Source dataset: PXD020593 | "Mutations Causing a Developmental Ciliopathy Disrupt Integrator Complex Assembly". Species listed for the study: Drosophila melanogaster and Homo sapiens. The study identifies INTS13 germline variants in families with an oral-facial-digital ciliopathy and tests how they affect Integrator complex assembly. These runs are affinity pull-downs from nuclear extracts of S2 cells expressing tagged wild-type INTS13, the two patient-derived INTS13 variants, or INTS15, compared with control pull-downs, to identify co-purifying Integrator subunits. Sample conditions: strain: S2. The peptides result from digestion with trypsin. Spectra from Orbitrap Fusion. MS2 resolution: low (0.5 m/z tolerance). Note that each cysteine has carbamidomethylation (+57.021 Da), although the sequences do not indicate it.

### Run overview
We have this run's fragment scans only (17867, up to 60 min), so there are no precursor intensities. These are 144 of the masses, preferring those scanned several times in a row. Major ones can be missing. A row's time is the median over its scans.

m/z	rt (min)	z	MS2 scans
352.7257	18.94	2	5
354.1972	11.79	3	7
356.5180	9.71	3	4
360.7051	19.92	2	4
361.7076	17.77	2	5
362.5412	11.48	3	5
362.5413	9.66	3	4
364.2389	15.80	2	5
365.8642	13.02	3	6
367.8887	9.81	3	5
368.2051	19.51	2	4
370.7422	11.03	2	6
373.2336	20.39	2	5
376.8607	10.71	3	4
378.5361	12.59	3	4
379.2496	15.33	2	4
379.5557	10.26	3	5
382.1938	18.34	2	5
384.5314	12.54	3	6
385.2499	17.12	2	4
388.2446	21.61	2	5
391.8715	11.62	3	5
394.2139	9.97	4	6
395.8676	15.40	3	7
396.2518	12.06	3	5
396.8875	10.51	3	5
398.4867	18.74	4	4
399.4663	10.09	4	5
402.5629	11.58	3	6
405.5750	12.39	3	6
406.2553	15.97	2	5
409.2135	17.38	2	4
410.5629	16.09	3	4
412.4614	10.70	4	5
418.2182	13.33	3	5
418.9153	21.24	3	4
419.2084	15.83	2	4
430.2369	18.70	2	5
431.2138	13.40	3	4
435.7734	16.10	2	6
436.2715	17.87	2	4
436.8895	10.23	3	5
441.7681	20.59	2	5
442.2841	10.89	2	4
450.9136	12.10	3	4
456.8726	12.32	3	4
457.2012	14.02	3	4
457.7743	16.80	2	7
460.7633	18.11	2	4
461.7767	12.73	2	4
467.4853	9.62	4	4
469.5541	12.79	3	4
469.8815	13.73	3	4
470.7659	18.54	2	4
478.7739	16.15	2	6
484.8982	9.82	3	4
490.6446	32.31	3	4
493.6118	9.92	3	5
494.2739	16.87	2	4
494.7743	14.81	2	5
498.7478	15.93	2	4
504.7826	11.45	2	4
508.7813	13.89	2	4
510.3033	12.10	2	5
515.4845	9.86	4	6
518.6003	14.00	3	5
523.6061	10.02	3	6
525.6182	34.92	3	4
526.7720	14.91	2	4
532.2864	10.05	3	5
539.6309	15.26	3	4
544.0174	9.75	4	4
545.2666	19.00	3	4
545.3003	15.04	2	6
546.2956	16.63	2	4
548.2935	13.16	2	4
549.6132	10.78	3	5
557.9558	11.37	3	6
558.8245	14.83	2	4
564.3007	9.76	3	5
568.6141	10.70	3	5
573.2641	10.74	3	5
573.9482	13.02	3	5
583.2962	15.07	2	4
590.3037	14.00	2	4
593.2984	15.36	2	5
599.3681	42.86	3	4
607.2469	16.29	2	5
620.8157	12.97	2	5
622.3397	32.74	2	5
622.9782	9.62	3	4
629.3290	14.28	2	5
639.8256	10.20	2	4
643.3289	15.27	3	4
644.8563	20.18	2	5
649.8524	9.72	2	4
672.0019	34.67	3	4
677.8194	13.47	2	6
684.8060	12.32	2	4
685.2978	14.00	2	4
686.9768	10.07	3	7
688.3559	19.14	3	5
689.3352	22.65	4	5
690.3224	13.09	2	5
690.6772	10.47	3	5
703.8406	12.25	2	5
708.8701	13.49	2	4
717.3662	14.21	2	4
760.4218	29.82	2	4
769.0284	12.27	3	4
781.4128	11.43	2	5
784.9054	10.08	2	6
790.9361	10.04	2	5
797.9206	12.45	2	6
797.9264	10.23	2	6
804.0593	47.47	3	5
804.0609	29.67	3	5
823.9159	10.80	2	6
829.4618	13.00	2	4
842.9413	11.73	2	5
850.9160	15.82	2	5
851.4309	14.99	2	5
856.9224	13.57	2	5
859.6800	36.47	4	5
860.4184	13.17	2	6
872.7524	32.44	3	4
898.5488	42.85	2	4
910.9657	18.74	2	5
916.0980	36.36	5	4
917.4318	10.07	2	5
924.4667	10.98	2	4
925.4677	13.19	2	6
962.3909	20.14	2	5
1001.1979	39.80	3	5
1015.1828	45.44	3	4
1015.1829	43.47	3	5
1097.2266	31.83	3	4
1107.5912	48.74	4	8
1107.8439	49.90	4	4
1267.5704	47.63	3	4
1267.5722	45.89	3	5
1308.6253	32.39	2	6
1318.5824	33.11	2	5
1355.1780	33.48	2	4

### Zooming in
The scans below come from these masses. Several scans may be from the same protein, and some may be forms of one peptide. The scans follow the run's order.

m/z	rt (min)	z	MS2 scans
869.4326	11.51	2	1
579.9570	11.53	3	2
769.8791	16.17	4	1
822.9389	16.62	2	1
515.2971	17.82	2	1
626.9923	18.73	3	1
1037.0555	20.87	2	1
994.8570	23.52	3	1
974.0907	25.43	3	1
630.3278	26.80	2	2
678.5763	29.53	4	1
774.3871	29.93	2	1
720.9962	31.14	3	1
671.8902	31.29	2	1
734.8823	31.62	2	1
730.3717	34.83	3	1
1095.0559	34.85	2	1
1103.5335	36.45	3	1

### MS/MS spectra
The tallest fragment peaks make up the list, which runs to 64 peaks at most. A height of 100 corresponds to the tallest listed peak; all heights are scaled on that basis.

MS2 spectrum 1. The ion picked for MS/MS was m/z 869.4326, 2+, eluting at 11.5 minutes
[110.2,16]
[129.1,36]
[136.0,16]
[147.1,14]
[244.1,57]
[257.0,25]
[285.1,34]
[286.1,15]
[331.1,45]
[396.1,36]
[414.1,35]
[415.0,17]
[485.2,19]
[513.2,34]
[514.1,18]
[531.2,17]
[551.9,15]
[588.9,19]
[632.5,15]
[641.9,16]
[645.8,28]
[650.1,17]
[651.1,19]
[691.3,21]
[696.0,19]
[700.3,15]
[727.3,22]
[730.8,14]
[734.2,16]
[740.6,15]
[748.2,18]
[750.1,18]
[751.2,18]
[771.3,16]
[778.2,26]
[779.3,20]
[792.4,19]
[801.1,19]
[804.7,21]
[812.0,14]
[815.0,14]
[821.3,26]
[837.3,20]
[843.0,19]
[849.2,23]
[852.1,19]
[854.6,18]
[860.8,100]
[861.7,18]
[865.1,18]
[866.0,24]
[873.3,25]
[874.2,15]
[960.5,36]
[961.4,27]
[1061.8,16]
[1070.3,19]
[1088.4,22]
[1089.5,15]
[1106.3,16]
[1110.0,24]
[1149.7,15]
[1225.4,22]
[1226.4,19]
Best hit: HFEVHQSPSASTVSPK - confident, 99%
Protein: LD15904p (pzg, Q9VP57)
Fragment annotation: [(860.8, "parent-H2O++"), (244.1, "y2"), (331.1, "y3"), (960.5, "y10"), (129.1, "y1-H2O"), (396.1, "b3-H2O"), (414.1, "b3"), (513.2, "b4"), (285.1, "b2"), (961.4, "y10 13C"), (778.2, "b6"), (873.3, "y9"), (257.0, "a2"), (1225.4, "y12"), (1088.4, "y11"), (727.3, "y14++"), (837.3, "a7"), (485.2, "a4"), (801.1, "y15++"), (1226.4, "y12 13C"), (531.2, "y5"), (1089.5, "y11 13C"), (874.2, "y9 13C"), (147.1, "y1")]

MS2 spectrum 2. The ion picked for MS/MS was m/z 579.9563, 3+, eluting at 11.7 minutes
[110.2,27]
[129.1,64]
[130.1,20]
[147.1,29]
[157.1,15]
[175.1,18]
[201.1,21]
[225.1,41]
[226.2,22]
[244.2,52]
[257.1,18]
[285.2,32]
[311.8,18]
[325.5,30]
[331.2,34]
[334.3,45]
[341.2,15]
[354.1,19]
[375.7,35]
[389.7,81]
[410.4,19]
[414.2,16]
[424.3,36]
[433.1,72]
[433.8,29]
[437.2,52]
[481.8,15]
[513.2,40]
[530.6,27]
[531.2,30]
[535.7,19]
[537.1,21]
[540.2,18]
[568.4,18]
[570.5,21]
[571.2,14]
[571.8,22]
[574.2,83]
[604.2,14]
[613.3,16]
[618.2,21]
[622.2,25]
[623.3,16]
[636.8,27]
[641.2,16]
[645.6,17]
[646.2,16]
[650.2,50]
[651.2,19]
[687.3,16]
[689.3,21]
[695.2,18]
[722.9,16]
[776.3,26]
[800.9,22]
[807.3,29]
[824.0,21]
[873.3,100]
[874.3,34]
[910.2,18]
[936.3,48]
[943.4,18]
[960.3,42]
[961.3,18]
The same neutral mass as scan 1, in a different charge state and at about the same time. Shared peaks include that scan's b4, y1, y2, y3, y5, y9, y10 and y15++.
Best hit: HFEVHQSPSASTVSPK - confident, 99%
Protein: LD15904p (pzg, Q9VP57)
Fragment annotation: [(873.3, "y9"), (574.2, "parent-H2O+++"), (389.7, "b6++"), (433.1, "b7++"), (129.1, "y1-H2O"), (244.2, "y2"), (437.2, "y9++"), (650.2, "b5"), (960.3, "y10"), (513.2, "b4"), (331.2, "y3"), (874.3, "y9 13C"), (285.2, "b2"), (531.2, "y5"), (147.1, "y1"), (776.3, "y8"), (800.9, "y15++"), (618.2, "y6"), (689.3, "y7"), (651.2, "b5 13C"), (961.3, "y10 13C"), (257.1, "a2 or b4++"), (414.2, "b3"), (613.3, "y12++"), (481.8, "b8++"), (604.2, "b11++ or y12-H2O++")]

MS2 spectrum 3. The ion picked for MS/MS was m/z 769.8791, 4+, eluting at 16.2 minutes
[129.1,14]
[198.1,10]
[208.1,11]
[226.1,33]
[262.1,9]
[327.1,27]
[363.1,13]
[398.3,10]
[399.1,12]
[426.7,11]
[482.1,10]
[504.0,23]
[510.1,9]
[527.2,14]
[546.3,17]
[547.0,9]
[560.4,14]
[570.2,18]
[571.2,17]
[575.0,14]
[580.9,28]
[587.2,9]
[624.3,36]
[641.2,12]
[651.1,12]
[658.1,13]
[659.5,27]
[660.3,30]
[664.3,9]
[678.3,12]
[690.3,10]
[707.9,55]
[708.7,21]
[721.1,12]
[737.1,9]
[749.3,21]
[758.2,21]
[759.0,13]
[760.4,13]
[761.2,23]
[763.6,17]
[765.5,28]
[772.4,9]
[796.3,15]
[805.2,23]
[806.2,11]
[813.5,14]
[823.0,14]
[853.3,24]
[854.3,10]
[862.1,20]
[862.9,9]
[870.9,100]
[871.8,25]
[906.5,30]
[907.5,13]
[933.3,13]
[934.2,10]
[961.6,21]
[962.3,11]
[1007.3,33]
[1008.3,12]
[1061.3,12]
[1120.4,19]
Best hit: QPPQHPQGPGIQAPQTPQQQQFMQHSR - confident, 99%
Protein: Caprin homolog (Capr, Q9I7D3)
Fragment annotation: [(870.9, "y14++"), (707.9, "y11++"), (226.1, "b2"), (1007.3, "b10-NH3"), (906.5, "y15++"), (765.5, "parent-H2O++++"), (805.2, "y6"), (570.2, "b5-H2O"), (796.3, "b7-NH3"), (813.5, "b7 or y13-H2O++"), (527.2, "y4"), (658.1, "y5"), (933.3, "y7"), (1008.3, "b10-NH3 13C"), (399.1, "y3"), (1061.3, "y8"), (208.1, "b2-H2O"), (806.2, "y6 13C"), (198.1, "a2"), (262.1, "y2")]

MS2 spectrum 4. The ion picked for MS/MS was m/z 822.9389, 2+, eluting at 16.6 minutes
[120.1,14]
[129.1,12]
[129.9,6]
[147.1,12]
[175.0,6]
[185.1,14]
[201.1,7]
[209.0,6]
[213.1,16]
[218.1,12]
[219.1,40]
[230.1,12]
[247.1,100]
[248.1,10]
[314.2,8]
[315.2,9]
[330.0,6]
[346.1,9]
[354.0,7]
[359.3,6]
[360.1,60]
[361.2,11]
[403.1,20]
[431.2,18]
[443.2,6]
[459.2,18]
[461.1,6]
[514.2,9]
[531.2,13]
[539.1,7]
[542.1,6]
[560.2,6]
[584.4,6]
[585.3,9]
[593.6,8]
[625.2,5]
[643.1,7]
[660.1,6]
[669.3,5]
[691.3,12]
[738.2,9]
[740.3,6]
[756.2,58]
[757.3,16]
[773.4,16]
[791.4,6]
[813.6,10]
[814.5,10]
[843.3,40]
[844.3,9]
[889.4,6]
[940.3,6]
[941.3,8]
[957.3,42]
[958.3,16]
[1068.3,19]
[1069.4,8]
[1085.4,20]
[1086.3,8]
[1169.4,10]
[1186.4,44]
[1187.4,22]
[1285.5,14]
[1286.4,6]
Best hit: FVIVTQNSPQQGQAK - confident, 99%
Protein: Transcription initiation factor TFIID subunit 6 (Taf6, P49847)
Fragment annotation: [(247.1, "b2"), (360.1, "b3"), (756.2, "y7"), (1186.4, "y11"), (957.3, "y9"), (219.1, "a2"), (843.3, "y8"), (1187.4, "y11 13C"), (403.1, "y4"), (1085.4, "y10"), (1068.3, "y10-NH3"), (431.2, "a4"), (459.2, "b4"), (958.3, "y9 13C"), (757.3, "y7 13C"), (1285.5, "y12"), (531.2, "y5"), (147.1, "y1"), (218.1, "y2"), (361.2, "b3 13C"), (1169.4, "y11-NH3"), (813.6, "parent-H2O++"), (346.1, "y3"), (514.2, "y5-NH3"), (844.3, "y8 13C"), (1069.4, "y10-NH3 13C"), (1086.3, "y10 13C"), (201.1, "y2-NH3"), (1286.4, "y12 13C"), (940.3, "y9-NH3"), (542.1, "b5-H2O"), (889.4, "b8"), (660.1, "a6"), (560.2, "b5"), (740.3, "y14-H2O++")]

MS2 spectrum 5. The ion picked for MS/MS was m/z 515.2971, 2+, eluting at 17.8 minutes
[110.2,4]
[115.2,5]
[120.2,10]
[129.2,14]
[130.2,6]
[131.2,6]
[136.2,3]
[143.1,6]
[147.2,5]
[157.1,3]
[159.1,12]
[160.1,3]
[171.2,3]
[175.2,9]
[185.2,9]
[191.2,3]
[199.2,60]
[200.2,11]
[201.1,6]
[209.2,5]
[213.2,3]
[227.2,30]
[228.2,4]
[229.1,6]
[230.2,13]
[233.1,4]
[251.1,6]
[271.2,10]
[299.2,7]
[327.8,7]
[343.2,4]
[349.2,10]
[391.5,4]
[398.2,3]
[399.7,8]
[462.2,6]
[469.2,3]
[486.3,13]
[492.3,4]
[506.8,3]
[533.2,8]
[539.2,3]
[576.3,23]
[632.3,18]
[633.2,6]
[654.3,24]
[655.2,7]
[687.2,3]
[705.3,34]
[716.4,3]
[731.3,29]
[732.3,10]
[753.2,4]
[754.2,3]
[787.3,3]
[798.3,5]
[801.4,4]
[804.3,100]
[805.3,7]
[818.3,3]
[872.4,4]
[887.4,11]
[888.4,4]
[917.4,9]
Best hit: AAGVVVQMVR - probable, 90%
Protein: RuvB-like helicase 2 (rept, Q9V3K3)
Fragment annotation: [(731.3, "y6"), (632.3, "y5"), (887.4, "y8"), (271.2, "a4"), (732.3, "y6 13C"), (175.2, "y1"), (533.2, "y4"), (299.2, "b4"), (633.2, "y5 13C"), (143.1, "b2"), (115.2, "a2"), (888.4, "y8 13C"), (398.2, "b5"), (157.1, "y1-H2O")]

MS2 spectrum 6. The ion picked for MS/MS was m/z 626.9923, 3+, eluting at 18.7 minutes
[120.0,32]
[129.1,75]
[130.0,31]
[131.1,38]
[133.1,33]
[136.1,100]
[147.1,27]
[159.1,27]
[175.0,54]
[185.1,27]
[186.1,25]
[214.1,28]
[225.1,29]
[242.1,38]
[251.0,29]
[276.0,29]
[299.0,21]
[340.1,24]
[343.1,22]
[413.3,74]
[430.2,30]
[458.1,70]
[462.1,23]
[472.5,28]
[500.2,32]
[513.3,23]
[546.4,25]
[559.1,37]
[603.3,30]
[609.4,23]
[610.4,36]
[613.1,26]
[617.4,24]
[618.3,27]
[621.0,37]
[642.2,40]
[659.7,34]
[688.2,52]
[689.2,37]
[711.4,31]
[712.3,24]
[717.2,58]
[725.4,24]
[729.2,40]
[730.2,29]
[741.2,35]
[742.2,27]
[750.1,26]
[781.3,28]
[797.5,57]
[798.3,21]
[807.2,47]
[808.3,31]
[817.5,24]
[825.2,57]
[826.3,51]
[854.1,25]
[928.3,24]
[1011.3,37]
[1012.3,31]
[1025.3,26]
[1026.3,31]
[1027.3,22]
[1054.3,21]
Best hit: RADDPSVLSIHEELAAR - confident, 99%
Protein: LD24014p (Wdr33, Q9VNG2)
Fragment annotation: [(413.3, "y7++ or y11+++"), (458.1, "b4"), (825.2, "y7"), (175.0, "y1"), (688.2, "y6"), (642.2, "b6"), (559.1, "y5"), (621.0, "parent-H2O+++"), (741.2, "b7"), (711.4, "y13++"), (430.2, "y4"), (159.1, "y3++"), (1025.3, "y9"), (817.5, "b15++ or y15-H2O++"), (725.4, "b13++"), (462.1, "b9-H2O++"), (513.3, "y9++"), (343.1, "b3"), (299.0, "y3-H2O")]

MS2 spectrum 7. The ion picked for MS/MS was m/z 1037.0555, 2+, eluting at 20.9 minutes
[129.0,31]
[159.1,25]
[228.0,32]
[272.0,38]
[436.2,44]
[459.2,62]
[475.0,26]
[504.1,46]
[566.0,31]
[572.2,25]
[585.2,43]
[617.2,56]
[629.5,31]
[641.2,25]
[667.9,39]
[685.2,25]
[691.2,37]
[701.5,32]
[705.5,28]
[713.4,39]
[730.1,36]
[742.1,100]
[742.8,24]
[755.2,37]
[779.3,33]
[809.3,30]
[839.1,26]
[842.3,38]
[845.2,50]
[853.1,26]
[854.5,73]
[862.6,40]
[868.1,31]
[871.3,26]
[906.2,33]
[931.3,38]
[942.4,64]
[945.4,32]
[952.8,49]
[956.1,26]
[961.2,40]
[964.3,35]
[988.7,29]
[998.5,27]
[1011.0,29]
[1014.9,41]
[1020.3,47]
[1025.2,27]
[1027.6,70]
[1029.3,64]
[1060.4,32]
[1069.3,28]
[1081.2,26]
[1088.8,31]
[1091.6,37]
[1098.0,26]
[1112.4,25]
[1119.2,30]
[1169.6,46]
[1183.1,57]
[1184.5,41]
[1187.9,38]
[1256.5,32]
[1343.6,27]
Best hit: KFNNLLSSGAVTVTGPSQPR - confident, 99%
Protein: LD15904p (pzg, Q9VP57)
Fragment annotation: [(942.4, "y9"), (617.2, "b5"), (504.1, "b4"), (1169.6, "y12"), (585.2, "y12++"), (272.0, "y2"), (842.3, "y17++"), (730.1, "b6"), (1256.5, "y13"), (1343.6, "y14"), (1112.4, "y11"), (641.2, "y6")]

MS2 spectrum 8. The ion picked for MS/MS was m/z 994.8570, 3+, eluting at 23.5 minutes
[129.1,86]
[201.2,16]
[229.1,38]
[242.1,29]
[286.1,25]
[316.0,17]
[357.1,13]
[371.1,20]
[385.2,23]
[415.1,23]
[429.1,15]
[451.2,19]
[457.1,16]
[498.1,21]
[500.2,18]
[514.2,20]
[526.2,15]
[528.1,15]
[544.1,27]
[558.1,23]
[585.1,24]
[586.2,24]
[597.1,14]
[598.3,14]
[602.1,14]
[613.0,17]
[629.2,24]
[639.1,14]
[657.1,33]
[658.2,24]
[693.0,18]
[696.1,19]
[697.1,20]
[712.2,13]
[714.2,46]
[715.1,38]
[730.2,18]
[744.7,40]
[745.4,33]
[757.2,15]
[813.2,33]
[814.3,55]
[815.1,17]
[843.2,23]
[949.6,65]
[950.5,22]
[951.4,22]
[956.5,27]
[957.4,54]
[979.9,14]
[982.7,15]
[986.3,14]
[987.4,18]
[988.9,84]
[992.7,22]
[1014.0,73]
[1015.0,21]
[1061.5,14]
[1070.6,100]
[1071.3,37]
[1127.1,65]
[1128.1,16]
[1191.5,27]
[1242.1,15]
Best hit: IKEETEIIEGEVVEIQIERPASGTGQK - probable, 90%
Protein: RuvB-like helicase 2 (rept, Q9V3K3)
Fragment annotation: [(1070.6, "y20++"), (129.1, "y1-H2O"), (988.9, "parent-H2O+++"), (1014.0, "y19++"), (949.6, "y18++"), (1127.1, "y21++"), (957.4, "y26+++"), (714.2, "y20+++"), (745.4, "y8"), (242.1, "b2"), (1191.5, "y22++"), (956.5, "b8"), (415.1, "y4-H2O"), (371.1, "b3"), (451.2, "y9++"), (730.2, "b6"), (693.0, "y13++"), (500.2, "b4"), (1242.1, "y23++")]

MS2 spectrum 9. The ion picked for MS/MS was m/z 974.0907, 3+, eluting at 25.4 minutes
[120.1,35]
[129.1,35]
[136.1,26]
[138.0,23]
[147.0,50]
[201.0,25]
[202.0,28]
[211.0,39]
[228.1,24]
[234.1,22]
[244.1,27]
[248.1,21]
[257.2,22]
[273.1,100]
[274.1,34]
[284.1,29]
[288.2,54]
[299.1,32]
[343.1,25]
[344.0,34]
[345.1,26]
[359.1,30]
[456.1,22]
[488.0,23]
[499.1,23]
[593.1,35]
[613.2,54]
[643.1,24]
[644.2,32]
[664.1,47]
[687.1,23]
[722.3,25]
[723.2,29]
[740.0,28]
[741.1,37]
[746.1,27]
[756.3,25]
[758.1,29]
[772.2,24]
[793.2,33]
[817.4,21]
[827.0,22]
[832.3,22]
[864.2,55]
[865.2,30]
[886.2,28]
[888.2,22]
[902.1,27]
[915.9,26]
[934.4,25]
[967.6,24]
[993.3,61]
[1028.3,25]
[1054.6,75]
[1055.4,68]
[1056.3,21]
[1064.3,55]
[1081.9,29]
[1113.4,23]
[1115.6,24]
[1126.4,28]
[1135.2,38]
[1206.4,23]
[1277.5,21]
Best hit: SNAAPVSMPSLDDDNEAAAAEAEASEETK - confident, 99%
Protein: LD15904p (pzg, Q9VP57)
Fragment annotation: [(273.1, "b3"), (993.3, "y9"), (864.2, "y8"), (1064.3, "y10 or b22++"), (147.0, "y1"), (664.1, "y6"), (1135.2, "y11"), (593.1, "y5"), (129.1, "y1-H2O"), (344.0, "b4"), (793.2, "y7"), (359.1, "y3-H2O"), (865.2, "y8 13C"), (1081.9, "y21++"), (758.1, "b8 or b15++"), (202.0, "b2"), (1206.4, "y12"), (1277.5, "y13"), (248.1, "y2")]

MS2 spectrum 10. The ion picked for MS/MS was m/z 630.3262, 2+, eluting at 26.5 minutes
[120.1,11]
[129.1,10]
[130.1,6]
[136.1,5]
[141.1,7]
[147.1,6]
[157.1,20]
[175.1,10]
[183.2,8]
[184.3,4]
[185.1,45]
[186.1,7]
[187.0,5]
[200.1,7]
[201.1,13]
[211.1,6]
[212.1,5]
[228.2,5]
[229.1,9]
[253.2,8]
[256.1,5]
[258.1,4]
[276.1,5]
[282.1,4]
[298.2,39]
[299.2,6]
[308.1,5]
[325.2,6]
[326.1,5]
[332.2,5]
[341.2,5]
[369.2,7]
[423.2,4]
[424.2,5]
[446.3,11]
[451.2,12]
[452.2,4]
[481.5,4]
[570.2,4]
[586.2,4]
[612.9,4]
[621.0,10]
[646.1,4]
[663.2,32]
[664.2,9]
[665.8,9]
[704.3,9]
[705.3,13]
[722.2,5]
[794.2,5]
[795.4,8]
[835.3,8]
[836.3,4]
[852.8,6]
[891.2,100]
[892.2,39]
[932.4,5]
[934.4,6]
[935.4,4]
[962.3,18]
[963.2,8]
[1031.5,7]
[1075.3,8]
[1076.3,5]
Best hit: ALLAPMPDFER - confident, 99%
Protein: Probable DNA mismatch repair protein Msh6 (Msh6, Q9VUM0)
Fragment annotation: [(891.2, "y7"), (185.1, "b2"), (298.2, "b3"), (892.2, "y7 13C"), (663.2, "y5"), (157.1, "a2 or y1-H2O"), (962.3, "y8"), (451.2, "y3"), (120.1, "imm F"), (446.3, "y7++"), (621.0, "parent-H2O++"), (175.1, "y1"), (664.2, "y5 13C"), (1075.3, "y9"), (963.2, "y8 13C"), (369.2, "b4"), (794.2, "y6"), (332.2, "y5++"), (1076.3, "y9 13C"), (341.2, "a4"), (452.2, "y3 13C"), (646.1, "y5-NH3")]

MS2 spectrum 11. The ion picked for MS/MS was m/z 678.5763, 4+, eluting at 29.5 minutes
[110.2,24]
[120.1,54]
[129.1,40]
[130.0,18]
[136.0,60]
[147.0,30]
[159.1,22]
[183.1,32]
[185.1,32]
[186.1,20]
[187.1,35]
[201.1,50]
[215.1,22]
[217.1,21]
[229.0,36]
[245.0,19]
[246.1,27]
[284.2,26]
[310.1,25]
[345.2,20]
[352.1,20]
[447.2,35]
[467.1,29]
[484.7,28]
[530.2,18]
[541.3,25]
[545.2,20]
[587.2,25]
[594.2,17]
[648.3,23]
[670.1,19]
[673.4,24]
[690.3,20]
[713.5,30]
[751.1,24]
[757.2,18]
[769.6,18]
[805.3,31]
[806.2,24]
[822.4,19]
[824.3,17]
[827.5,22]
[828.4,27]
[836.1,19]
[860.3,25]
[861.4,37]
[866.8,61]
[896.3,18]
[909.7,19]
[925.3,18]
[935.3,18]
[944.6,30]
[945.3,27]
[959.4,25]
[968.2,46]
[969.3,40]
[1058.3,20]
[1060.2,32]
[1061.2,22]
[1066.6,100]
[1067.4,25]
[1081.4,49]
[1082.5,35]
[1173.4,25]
Best hit: LDDVHPFYADLMNVLYDKDHYK - confident, 99%
Protein: Nucleolar GTP-binding protein 1 (Non1, Q9V411)
Fragment annotation: [(1066.6, "y17++"), (866.8, "y21+++"), (136.0, "imm Y"), (120.1, "imm F"), (201.1, "a2"), (1081.4, "y8"), (968.2, "y7"), (129.1, "y1-H2O"), (229.0, "b2"), (1082.5, "y8 13C"), (447.2, "y3"), (805.3, "y6"), (147.0, "y1"), (713.5, "y11++"), (944.6, "y15++"), (484.7, "y7++"), (828.4, "y20+++"), (1173.4, "b10"), (959.4, "a8"), (541.3, "y8++"), (587.2, "b10++"), (310.1, "y2"), (827.5, "y13++"), (1058.3, "b9"), (690.3, "y5"), (545.2, "y4-NH3"), (757.2, "y18+++ or b13-H2O++"), (530.2, "b9++"), (824.3, "b7")]

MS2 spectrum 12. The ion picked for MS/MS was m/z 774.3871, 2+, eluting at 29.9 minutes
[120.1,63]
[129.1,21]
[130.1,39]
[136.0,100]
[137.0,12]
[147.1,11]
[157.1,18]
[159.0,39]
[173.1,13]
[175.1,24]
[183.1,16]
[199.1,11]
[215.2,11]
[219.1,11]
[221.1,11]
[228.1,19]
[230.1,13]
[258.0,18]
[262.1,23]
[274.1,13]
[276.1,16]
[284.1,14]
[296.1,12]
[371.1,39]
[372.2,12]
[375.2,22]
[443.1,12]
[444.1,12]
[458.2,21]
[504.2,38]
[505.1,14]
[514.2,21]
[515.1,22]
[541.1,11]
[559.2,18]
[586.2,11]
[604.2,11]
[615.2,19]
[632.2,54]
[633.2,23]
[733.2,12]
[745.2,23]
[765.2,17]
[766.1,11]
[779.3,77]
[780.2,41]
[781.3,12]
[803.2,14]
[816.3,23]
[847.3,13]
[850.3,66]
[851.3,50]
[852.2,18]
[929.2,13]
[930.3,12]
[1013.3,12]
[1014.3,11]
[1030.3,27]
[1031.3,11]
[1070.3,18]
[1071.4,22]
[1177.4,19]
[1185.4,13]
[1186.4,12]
Best hit: CPIFTLAWTPEGR - confident, 99%
Protein: LD24014p (Wdr33, Q9VNG2)
Fragment annotation: [(120.1, "imm F"), (159.0, "imm W"), (371.1, "b3"), (1030.3, "y9"), (175.1, "y1"), (816.3, "y7"), (745.2, "y6"), (458.2, "y4"), (1177.4, "y10"), (157.1, "y1-H2O"), (258.0, "b2"), (559.2, "y5"), (765.2, "parent-H2O++"), (803.2, "b7"), (929.2, "y8"), (372.2, "b3 13C"), (541.1, "y5-H2O"), (1031.3, "y9 13C")]

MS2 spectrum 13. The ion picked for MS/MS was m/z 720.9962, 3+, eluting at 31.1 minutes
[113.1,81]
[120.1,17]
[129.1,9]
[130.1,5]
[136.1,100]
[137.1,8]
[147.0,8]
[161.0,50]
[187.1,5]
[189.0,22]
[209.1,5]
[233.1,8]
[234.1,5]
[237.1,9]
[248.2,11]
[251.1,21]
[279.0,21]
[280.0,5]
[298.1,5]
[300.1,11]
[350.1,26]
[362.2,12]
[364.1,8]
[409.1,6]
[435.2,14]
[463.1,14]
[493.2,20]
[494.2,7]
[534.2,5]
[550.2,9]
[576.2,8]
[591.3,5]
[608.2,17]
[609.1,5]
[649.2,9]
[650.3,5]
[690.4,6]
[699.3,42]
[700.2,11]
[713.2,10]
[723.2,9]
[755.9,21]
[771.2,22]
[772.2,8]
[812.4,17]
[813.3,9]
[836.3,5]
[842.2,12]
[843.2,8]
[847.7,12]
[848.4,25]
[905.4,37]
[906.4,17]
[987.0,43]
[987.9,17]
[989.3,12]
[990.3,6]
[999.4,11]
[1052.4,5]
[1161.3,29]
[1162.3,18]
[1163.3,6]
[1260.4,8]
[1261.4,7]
Best hit: GMYDAIIHVGDFAYDMNTK - confident, 99%
Protein: Purple acid phosphatase (Dmel\CG1637, X2JB52)
Fragment annotation: [(136.1, "imm Y"), (161.0, "a2"), (987.0, "y17++"), (699.3, "y12++"), (905.4, "y16++"), (1161.3, "y10"), (848.4, "y15++"), (771.2, "y6"), (189.0, "b2"), (755.9, "y13++"), (493.2, "y4"), (1162.3, "y10 13C"), (120.1, "imm F"), (812.4, "y14++"), (608.2, "y5"), (362.2, "y3"), (842.2, "y7"), (989.3, "y8"), (248.2, "y2"), (999.4, "b18-NH3++ or b18-H2O++"), (129.1, "y1-H2O"), (843.2, "y7 13C"), (1260.4, "y11"), (147.0, "y1"), (772.2, "y6 13C"), (1261.4, "y11 13C"), (494.2, "y4 13C"), (690.4, "y12-H2O++"), (990.3, "y8 13C"), (591.3, "y5-NH3"), (609.1, "y5 13C"), (1052.4, "y18++")]

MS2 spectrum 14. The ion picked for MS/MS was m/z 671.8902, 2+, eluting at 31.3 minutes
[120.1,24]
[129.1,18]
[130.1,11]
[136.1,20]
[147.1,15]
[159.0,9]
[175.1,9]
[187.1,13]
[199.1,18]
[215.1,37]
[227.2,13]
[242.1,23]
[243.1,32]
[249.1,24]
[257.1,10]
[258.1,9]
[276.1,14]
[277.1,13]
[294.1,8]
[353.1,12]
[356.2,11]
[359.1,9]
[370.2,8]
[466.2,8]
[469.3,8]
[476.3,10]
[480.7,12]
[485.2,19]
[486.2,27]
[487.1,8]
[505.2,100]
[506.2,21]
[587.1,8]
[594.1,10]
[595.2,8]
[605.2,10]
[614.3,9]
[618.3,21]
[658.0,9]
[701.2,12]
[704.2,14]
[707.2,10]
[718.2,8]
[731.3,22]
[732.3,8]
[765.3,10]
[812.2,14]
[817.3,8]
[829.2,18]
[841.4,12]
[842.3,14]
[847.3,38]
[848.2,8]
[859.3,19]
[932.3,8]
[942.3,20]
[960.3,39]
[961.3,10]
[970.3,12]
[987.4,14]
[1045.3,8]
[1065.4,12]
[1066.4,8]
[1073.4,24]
Best hit: ELLQQLLPNFK - confident, 99%
Protein: General transcription factor IIH subunit 1 (Tfb1, Q960E8)
Fragment annotation: [(505.2, "y4"), (215.1, "a2"), (243.1, "b2"), (120.1, "imm F"), (731.3, "y6"), (618.3, "y5"), (506.2, "y4 13C"), (859.3, "y7"), (129.1, "y1-H2O"), (147.1, "y1"), (987.4, "y8"), (276.1, "y2-H2O"), (356.2, "b3"), (294.1, "y2"), (466.2, "b4-H2O"), (732.3, "y6 13C")]

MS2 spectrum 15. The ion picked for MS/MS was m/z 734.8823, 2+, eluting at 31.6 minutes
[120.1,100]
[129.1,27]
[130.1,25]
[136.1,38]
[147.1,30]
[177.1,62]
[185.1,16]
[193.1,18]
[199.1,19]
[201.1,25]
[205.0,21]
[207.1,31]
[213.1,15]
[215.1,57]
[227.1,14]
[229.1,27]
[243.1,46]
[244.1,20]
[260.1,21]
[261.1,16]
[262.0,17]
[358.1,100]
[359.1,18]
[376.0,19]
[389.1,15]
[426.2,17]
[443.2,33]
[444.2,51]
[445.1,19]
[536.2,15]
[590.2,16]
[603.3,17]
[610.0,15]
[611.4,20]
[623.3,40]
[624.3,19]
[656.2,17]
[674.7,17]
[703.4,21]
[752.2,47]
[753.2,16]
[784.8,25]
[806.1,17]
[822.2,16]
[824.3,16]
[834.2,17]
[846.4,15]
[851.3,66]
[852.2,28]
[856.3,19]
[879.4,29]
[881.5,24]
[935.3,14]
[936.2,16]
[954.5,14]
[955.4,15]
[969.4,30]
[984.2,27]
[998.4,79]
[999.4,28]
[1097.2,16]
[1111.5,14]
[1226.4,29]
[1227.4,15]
Best hit: LEDLFVESFEIK - confident, 99%
Protein: RNA-binding protein pno1 (l(1)G0004, Q9VR89)
Fragment annotation: [(120.1, "imm F"), (358.1, "b3"), (998.4, "y8"), (851.3, "y7"), (215.1, "a2"), (752.2, "y6"), (243.1, "b2"), (623.3, "y5"), (443.2, "a4"), (147.1, "y1"), (1226.4, "y10"), (852.2, "y7 13C"), (999.4, "y8 13C"), (129.1, "y1-H2O"), (260.1, "y2"), (624.3, "y5 13C"), (359.1, "b3 13C"), (426.2, "y7++"), (590.2, "a5"), (753.2, "y6 13C"), (1227.4, "y10 13C"), (536.2, "y4"), (846.4, "b7"), (389.1, "y3"), (1111.5, "y9")]

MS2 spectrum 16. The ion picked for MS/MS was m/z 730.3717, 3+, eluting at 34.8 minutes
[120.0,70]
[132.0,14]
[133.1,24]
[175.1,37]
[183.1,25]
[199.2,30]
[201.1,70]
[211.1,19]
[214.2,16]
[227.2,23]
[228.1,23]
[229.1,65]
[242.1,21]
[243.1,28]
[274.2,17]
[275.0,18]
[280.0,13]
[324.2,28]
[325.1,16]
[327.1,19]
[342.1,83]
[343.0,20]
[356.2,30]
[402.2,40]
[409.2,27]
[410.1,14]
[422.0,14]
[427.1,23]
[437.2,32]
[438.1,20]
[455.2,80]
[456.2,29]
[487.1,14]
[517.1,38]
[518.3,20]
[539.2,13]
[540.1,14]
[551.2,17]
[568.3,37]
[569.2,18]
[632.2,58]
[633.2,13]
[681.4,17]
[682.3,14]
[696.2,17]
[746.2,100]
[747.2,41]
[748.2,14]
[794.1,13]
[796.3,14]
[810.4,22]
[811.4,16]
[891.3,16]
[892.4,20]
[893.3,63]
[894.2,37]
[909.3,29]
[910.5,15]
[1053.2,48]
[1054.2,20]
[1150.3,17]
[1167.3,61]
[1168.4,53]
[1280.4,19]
Best hit: EVLIIQNVLNCFNDDQVR - confident, 99%
Protein: Caprin homolog (Capr, Q9I7D3)
Fragment annotation: [(746.2, "y6"), (342.1, "b3"), (455.2, "b4"), (120.0, "imm F"), (201.1, "a2"), (229.1, "b2"), (893.3, "y7"), (1167.3, "y9"), (632.2, "y5"), (1168.4, "y9 13C"), (1053.2, "y8"), (747.2, "y6 13C"), (402.2, "y3"), (517.1, "y4"), (175.1, "y1"), (894.2, "y7 13C"), (568.3, "b5"), (437.2, "b4-H2O"), (909.3, "b8"), (456.2, "b4 13C"), (324.2, "b3-H2O"), (810.4, "b7"), (892.4, "b8-NH3"), (1054.2, "y8 13C"), (211.1, "b2-H2O"), (1280.4, "y10"), (569.2, "b5 13C"), (274.2, "y2"), (681.4, "y11-H2O++"), (910.5, "b8 13C"), (633.2, "y5 13C")]

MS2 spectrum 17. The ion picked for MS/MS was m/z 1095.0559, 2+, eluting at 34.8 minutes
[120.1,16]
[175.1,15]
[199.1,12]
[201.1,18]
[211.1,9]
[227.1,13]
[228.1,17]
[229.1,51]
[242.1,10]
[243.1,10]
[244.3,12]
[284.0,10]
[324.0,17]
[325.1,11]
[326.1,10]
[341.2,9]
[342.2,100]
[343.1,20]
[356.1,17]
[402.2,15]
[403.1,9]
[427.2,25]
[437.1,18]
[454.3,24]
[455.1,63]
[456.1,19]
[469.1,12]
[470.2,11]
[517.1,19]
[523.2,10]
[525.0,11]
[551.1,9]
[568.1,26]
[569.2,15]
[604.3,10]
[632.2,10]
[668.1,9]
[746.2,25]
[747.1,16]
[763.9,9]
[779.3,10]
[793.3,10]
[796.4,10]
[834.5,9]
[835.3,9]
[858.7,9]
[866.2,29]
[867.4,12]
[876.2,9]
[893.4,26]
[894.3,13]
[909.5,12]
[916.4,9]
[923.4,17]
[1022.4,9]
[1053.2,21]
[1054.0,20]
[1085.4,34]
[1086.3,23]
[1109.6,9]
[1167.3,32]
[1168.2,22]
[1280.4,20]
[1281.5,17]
The same neutral mass as scan 16, at another charge and at about the same time. Recurring here: scan 16's y3, y4, y5, y6, y7, y8, y9 and y10.
Best hit: EVLIIQNVLNCFNDDQVR - confident, 99%
Protein: Caprin homolog (Capr, Q9I7D3)
Fragment annotation: [(342.2, "b3"), (455.1, "b4"), (229.1, "b2"), (1167.3, "y9"), (893.4, "y7"), (568.1, "b5"), (427.2, "a4"), (746.2, "y6"), (1168.2, "y9 13C"), (1053.2, "y8"), (1280.4, "y10"), (517.1, "y4"), (456.1, "b4 13C"), (437.1, "b4-H2O"), (201.1, "a2"), (324.0, "b3-H2O"), (1281.5, "y10 13C"), (120.1, "imm F"), (175.1, "y1"), (402.2, "y3"), (894.3, "y7 13C"), (909.5, "b8"), (632.2, "y5"), (793.3, "b7-NH3"), (876.2, "y7-NH3"), (1022.4, "b9"), (211.1, "b2-H2O")]

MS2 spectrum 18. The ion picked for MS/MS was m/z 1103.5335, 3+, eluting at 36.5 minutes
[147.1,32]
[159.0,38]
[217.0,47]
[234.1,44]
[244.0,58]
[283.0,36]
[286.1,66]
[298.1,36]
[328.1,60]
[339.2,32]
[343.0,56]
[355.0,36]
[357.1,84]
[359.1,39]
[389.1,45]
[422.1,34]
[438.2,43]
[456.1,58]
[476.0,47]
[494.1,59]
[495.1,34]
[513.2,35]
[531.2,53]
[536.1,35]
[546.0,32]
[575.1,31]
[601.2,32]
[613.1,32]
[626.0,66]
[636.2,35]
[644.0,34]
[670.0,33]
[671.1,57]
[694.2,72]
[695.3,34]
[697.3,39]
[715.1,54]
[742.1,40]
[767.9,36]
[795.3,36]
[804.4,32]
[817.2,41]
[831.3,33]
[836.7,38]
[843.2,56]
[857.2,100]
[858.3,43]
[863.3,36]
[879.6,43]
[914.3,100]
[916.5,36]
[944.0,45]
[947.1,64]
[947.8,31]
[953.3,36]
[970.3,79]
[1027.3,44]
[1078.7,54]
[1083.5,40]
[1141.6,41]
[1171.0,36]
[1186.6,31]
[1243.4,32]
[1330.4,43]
Best hit: TAIAVGMAQALGTETPFTSMSGSEIYSLEMSK - confident, 99%
Protein: RuvB-like helicase 2 (rept, Q9V3K3)
Fragment annotation: [(914.3, "b10"), (857.2, "y7"), (357.1, "b4"), (970.3, "y8"), (694.2, "y6"), (286.1, "b3"), (494.1, "y4"), (456.1, "b5"), (843.2, "b9"), (715.1, "b8"), (234.1, "y2"), (1027.3, "b11"), (858.3, "y7 13C"), (1330.4, "y12"), (1141.6, "y21++"), (513.2, "b6"), (695.3, "y6 13C"), (1243.4, "y11"), (147.1, "y1"), (1186.6, "y10"), (947.8, "y17++")]

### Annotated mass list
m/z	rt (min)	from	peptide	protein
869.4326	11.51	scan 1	HFEVHQSPSASTVSPK	pzg
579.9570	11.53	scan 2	HFEVHQSPSASTVSPK	pzg
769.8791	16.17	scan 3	QPPQHPQGPGIQAPQTPQQQQFMQHSR	Capr
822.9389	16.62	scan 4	FVIVTQNSPQQGQAK	Taf6
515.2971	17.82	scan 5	AAGVVVQMVR	rept
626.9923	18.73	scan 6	RADDPSVLSIHEELAAR	Wdr33
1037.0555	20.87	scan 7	KFNNLLSSGAVTVTGPSQPR	pzg
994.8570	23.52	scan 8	IKEETEIIEGEVVEIQIERPASGTGQK	rept
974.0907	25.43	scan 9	SNAAPVSMPSLDDDNEAAAAEAEASEETK	pzg
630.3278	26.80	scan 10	ALLAPMPDFER	Msh6
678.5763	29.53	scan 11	LDDVHPFYADLMNVLYDKDHYK	Non1
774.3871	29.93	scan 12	CPIFTLAWTPEGR	Wdr33
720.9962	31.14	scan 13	GMYDAIIHVGDFAYDMNTK	Purple acid phosphatase (X2JB52)
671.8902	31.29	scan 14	ELLQQLLPNFK	Tfb1
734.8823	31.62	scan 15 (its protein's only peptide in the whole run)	LEDLFVESFEIK	l(1)G0004 (rests on one peptide)
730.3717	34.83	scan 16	EVLIIQNVLNCFNDDQVR	Capr
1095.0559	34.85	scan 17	EVLIIQNVLNCFNDDQVR	Capr
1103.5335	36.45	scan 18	TAIAVGMAQALGTETPFTSMSGSEIYSLEMSK	rept

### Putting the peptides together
- Scans 1, 2, 7 and 9: 3 peptides of LD15904p (pzg, Q9VP57). These scans cover residues 12-31, 433-448 and 662-690 of its 996 residues.
- Scans 3, 16 and 17: 2 peptides of Caprin homolog (Capr, Q9I7D3). These scans cover residues 203-220 and 495-521 of its 961 residues.
- Scans 5, 8 and 18: 3 peptides of RuvB-like helicase 2 (rept, Q9V3K3). These scans cover residues 51-60, 80-111 and 127-153 of its 481 residues.
- Scans 6 and 12: 2 peptides of LD24014p (Wdr33, Q9VNG2). These scans cover residues 147-159 and 525-541 of its 807 residues.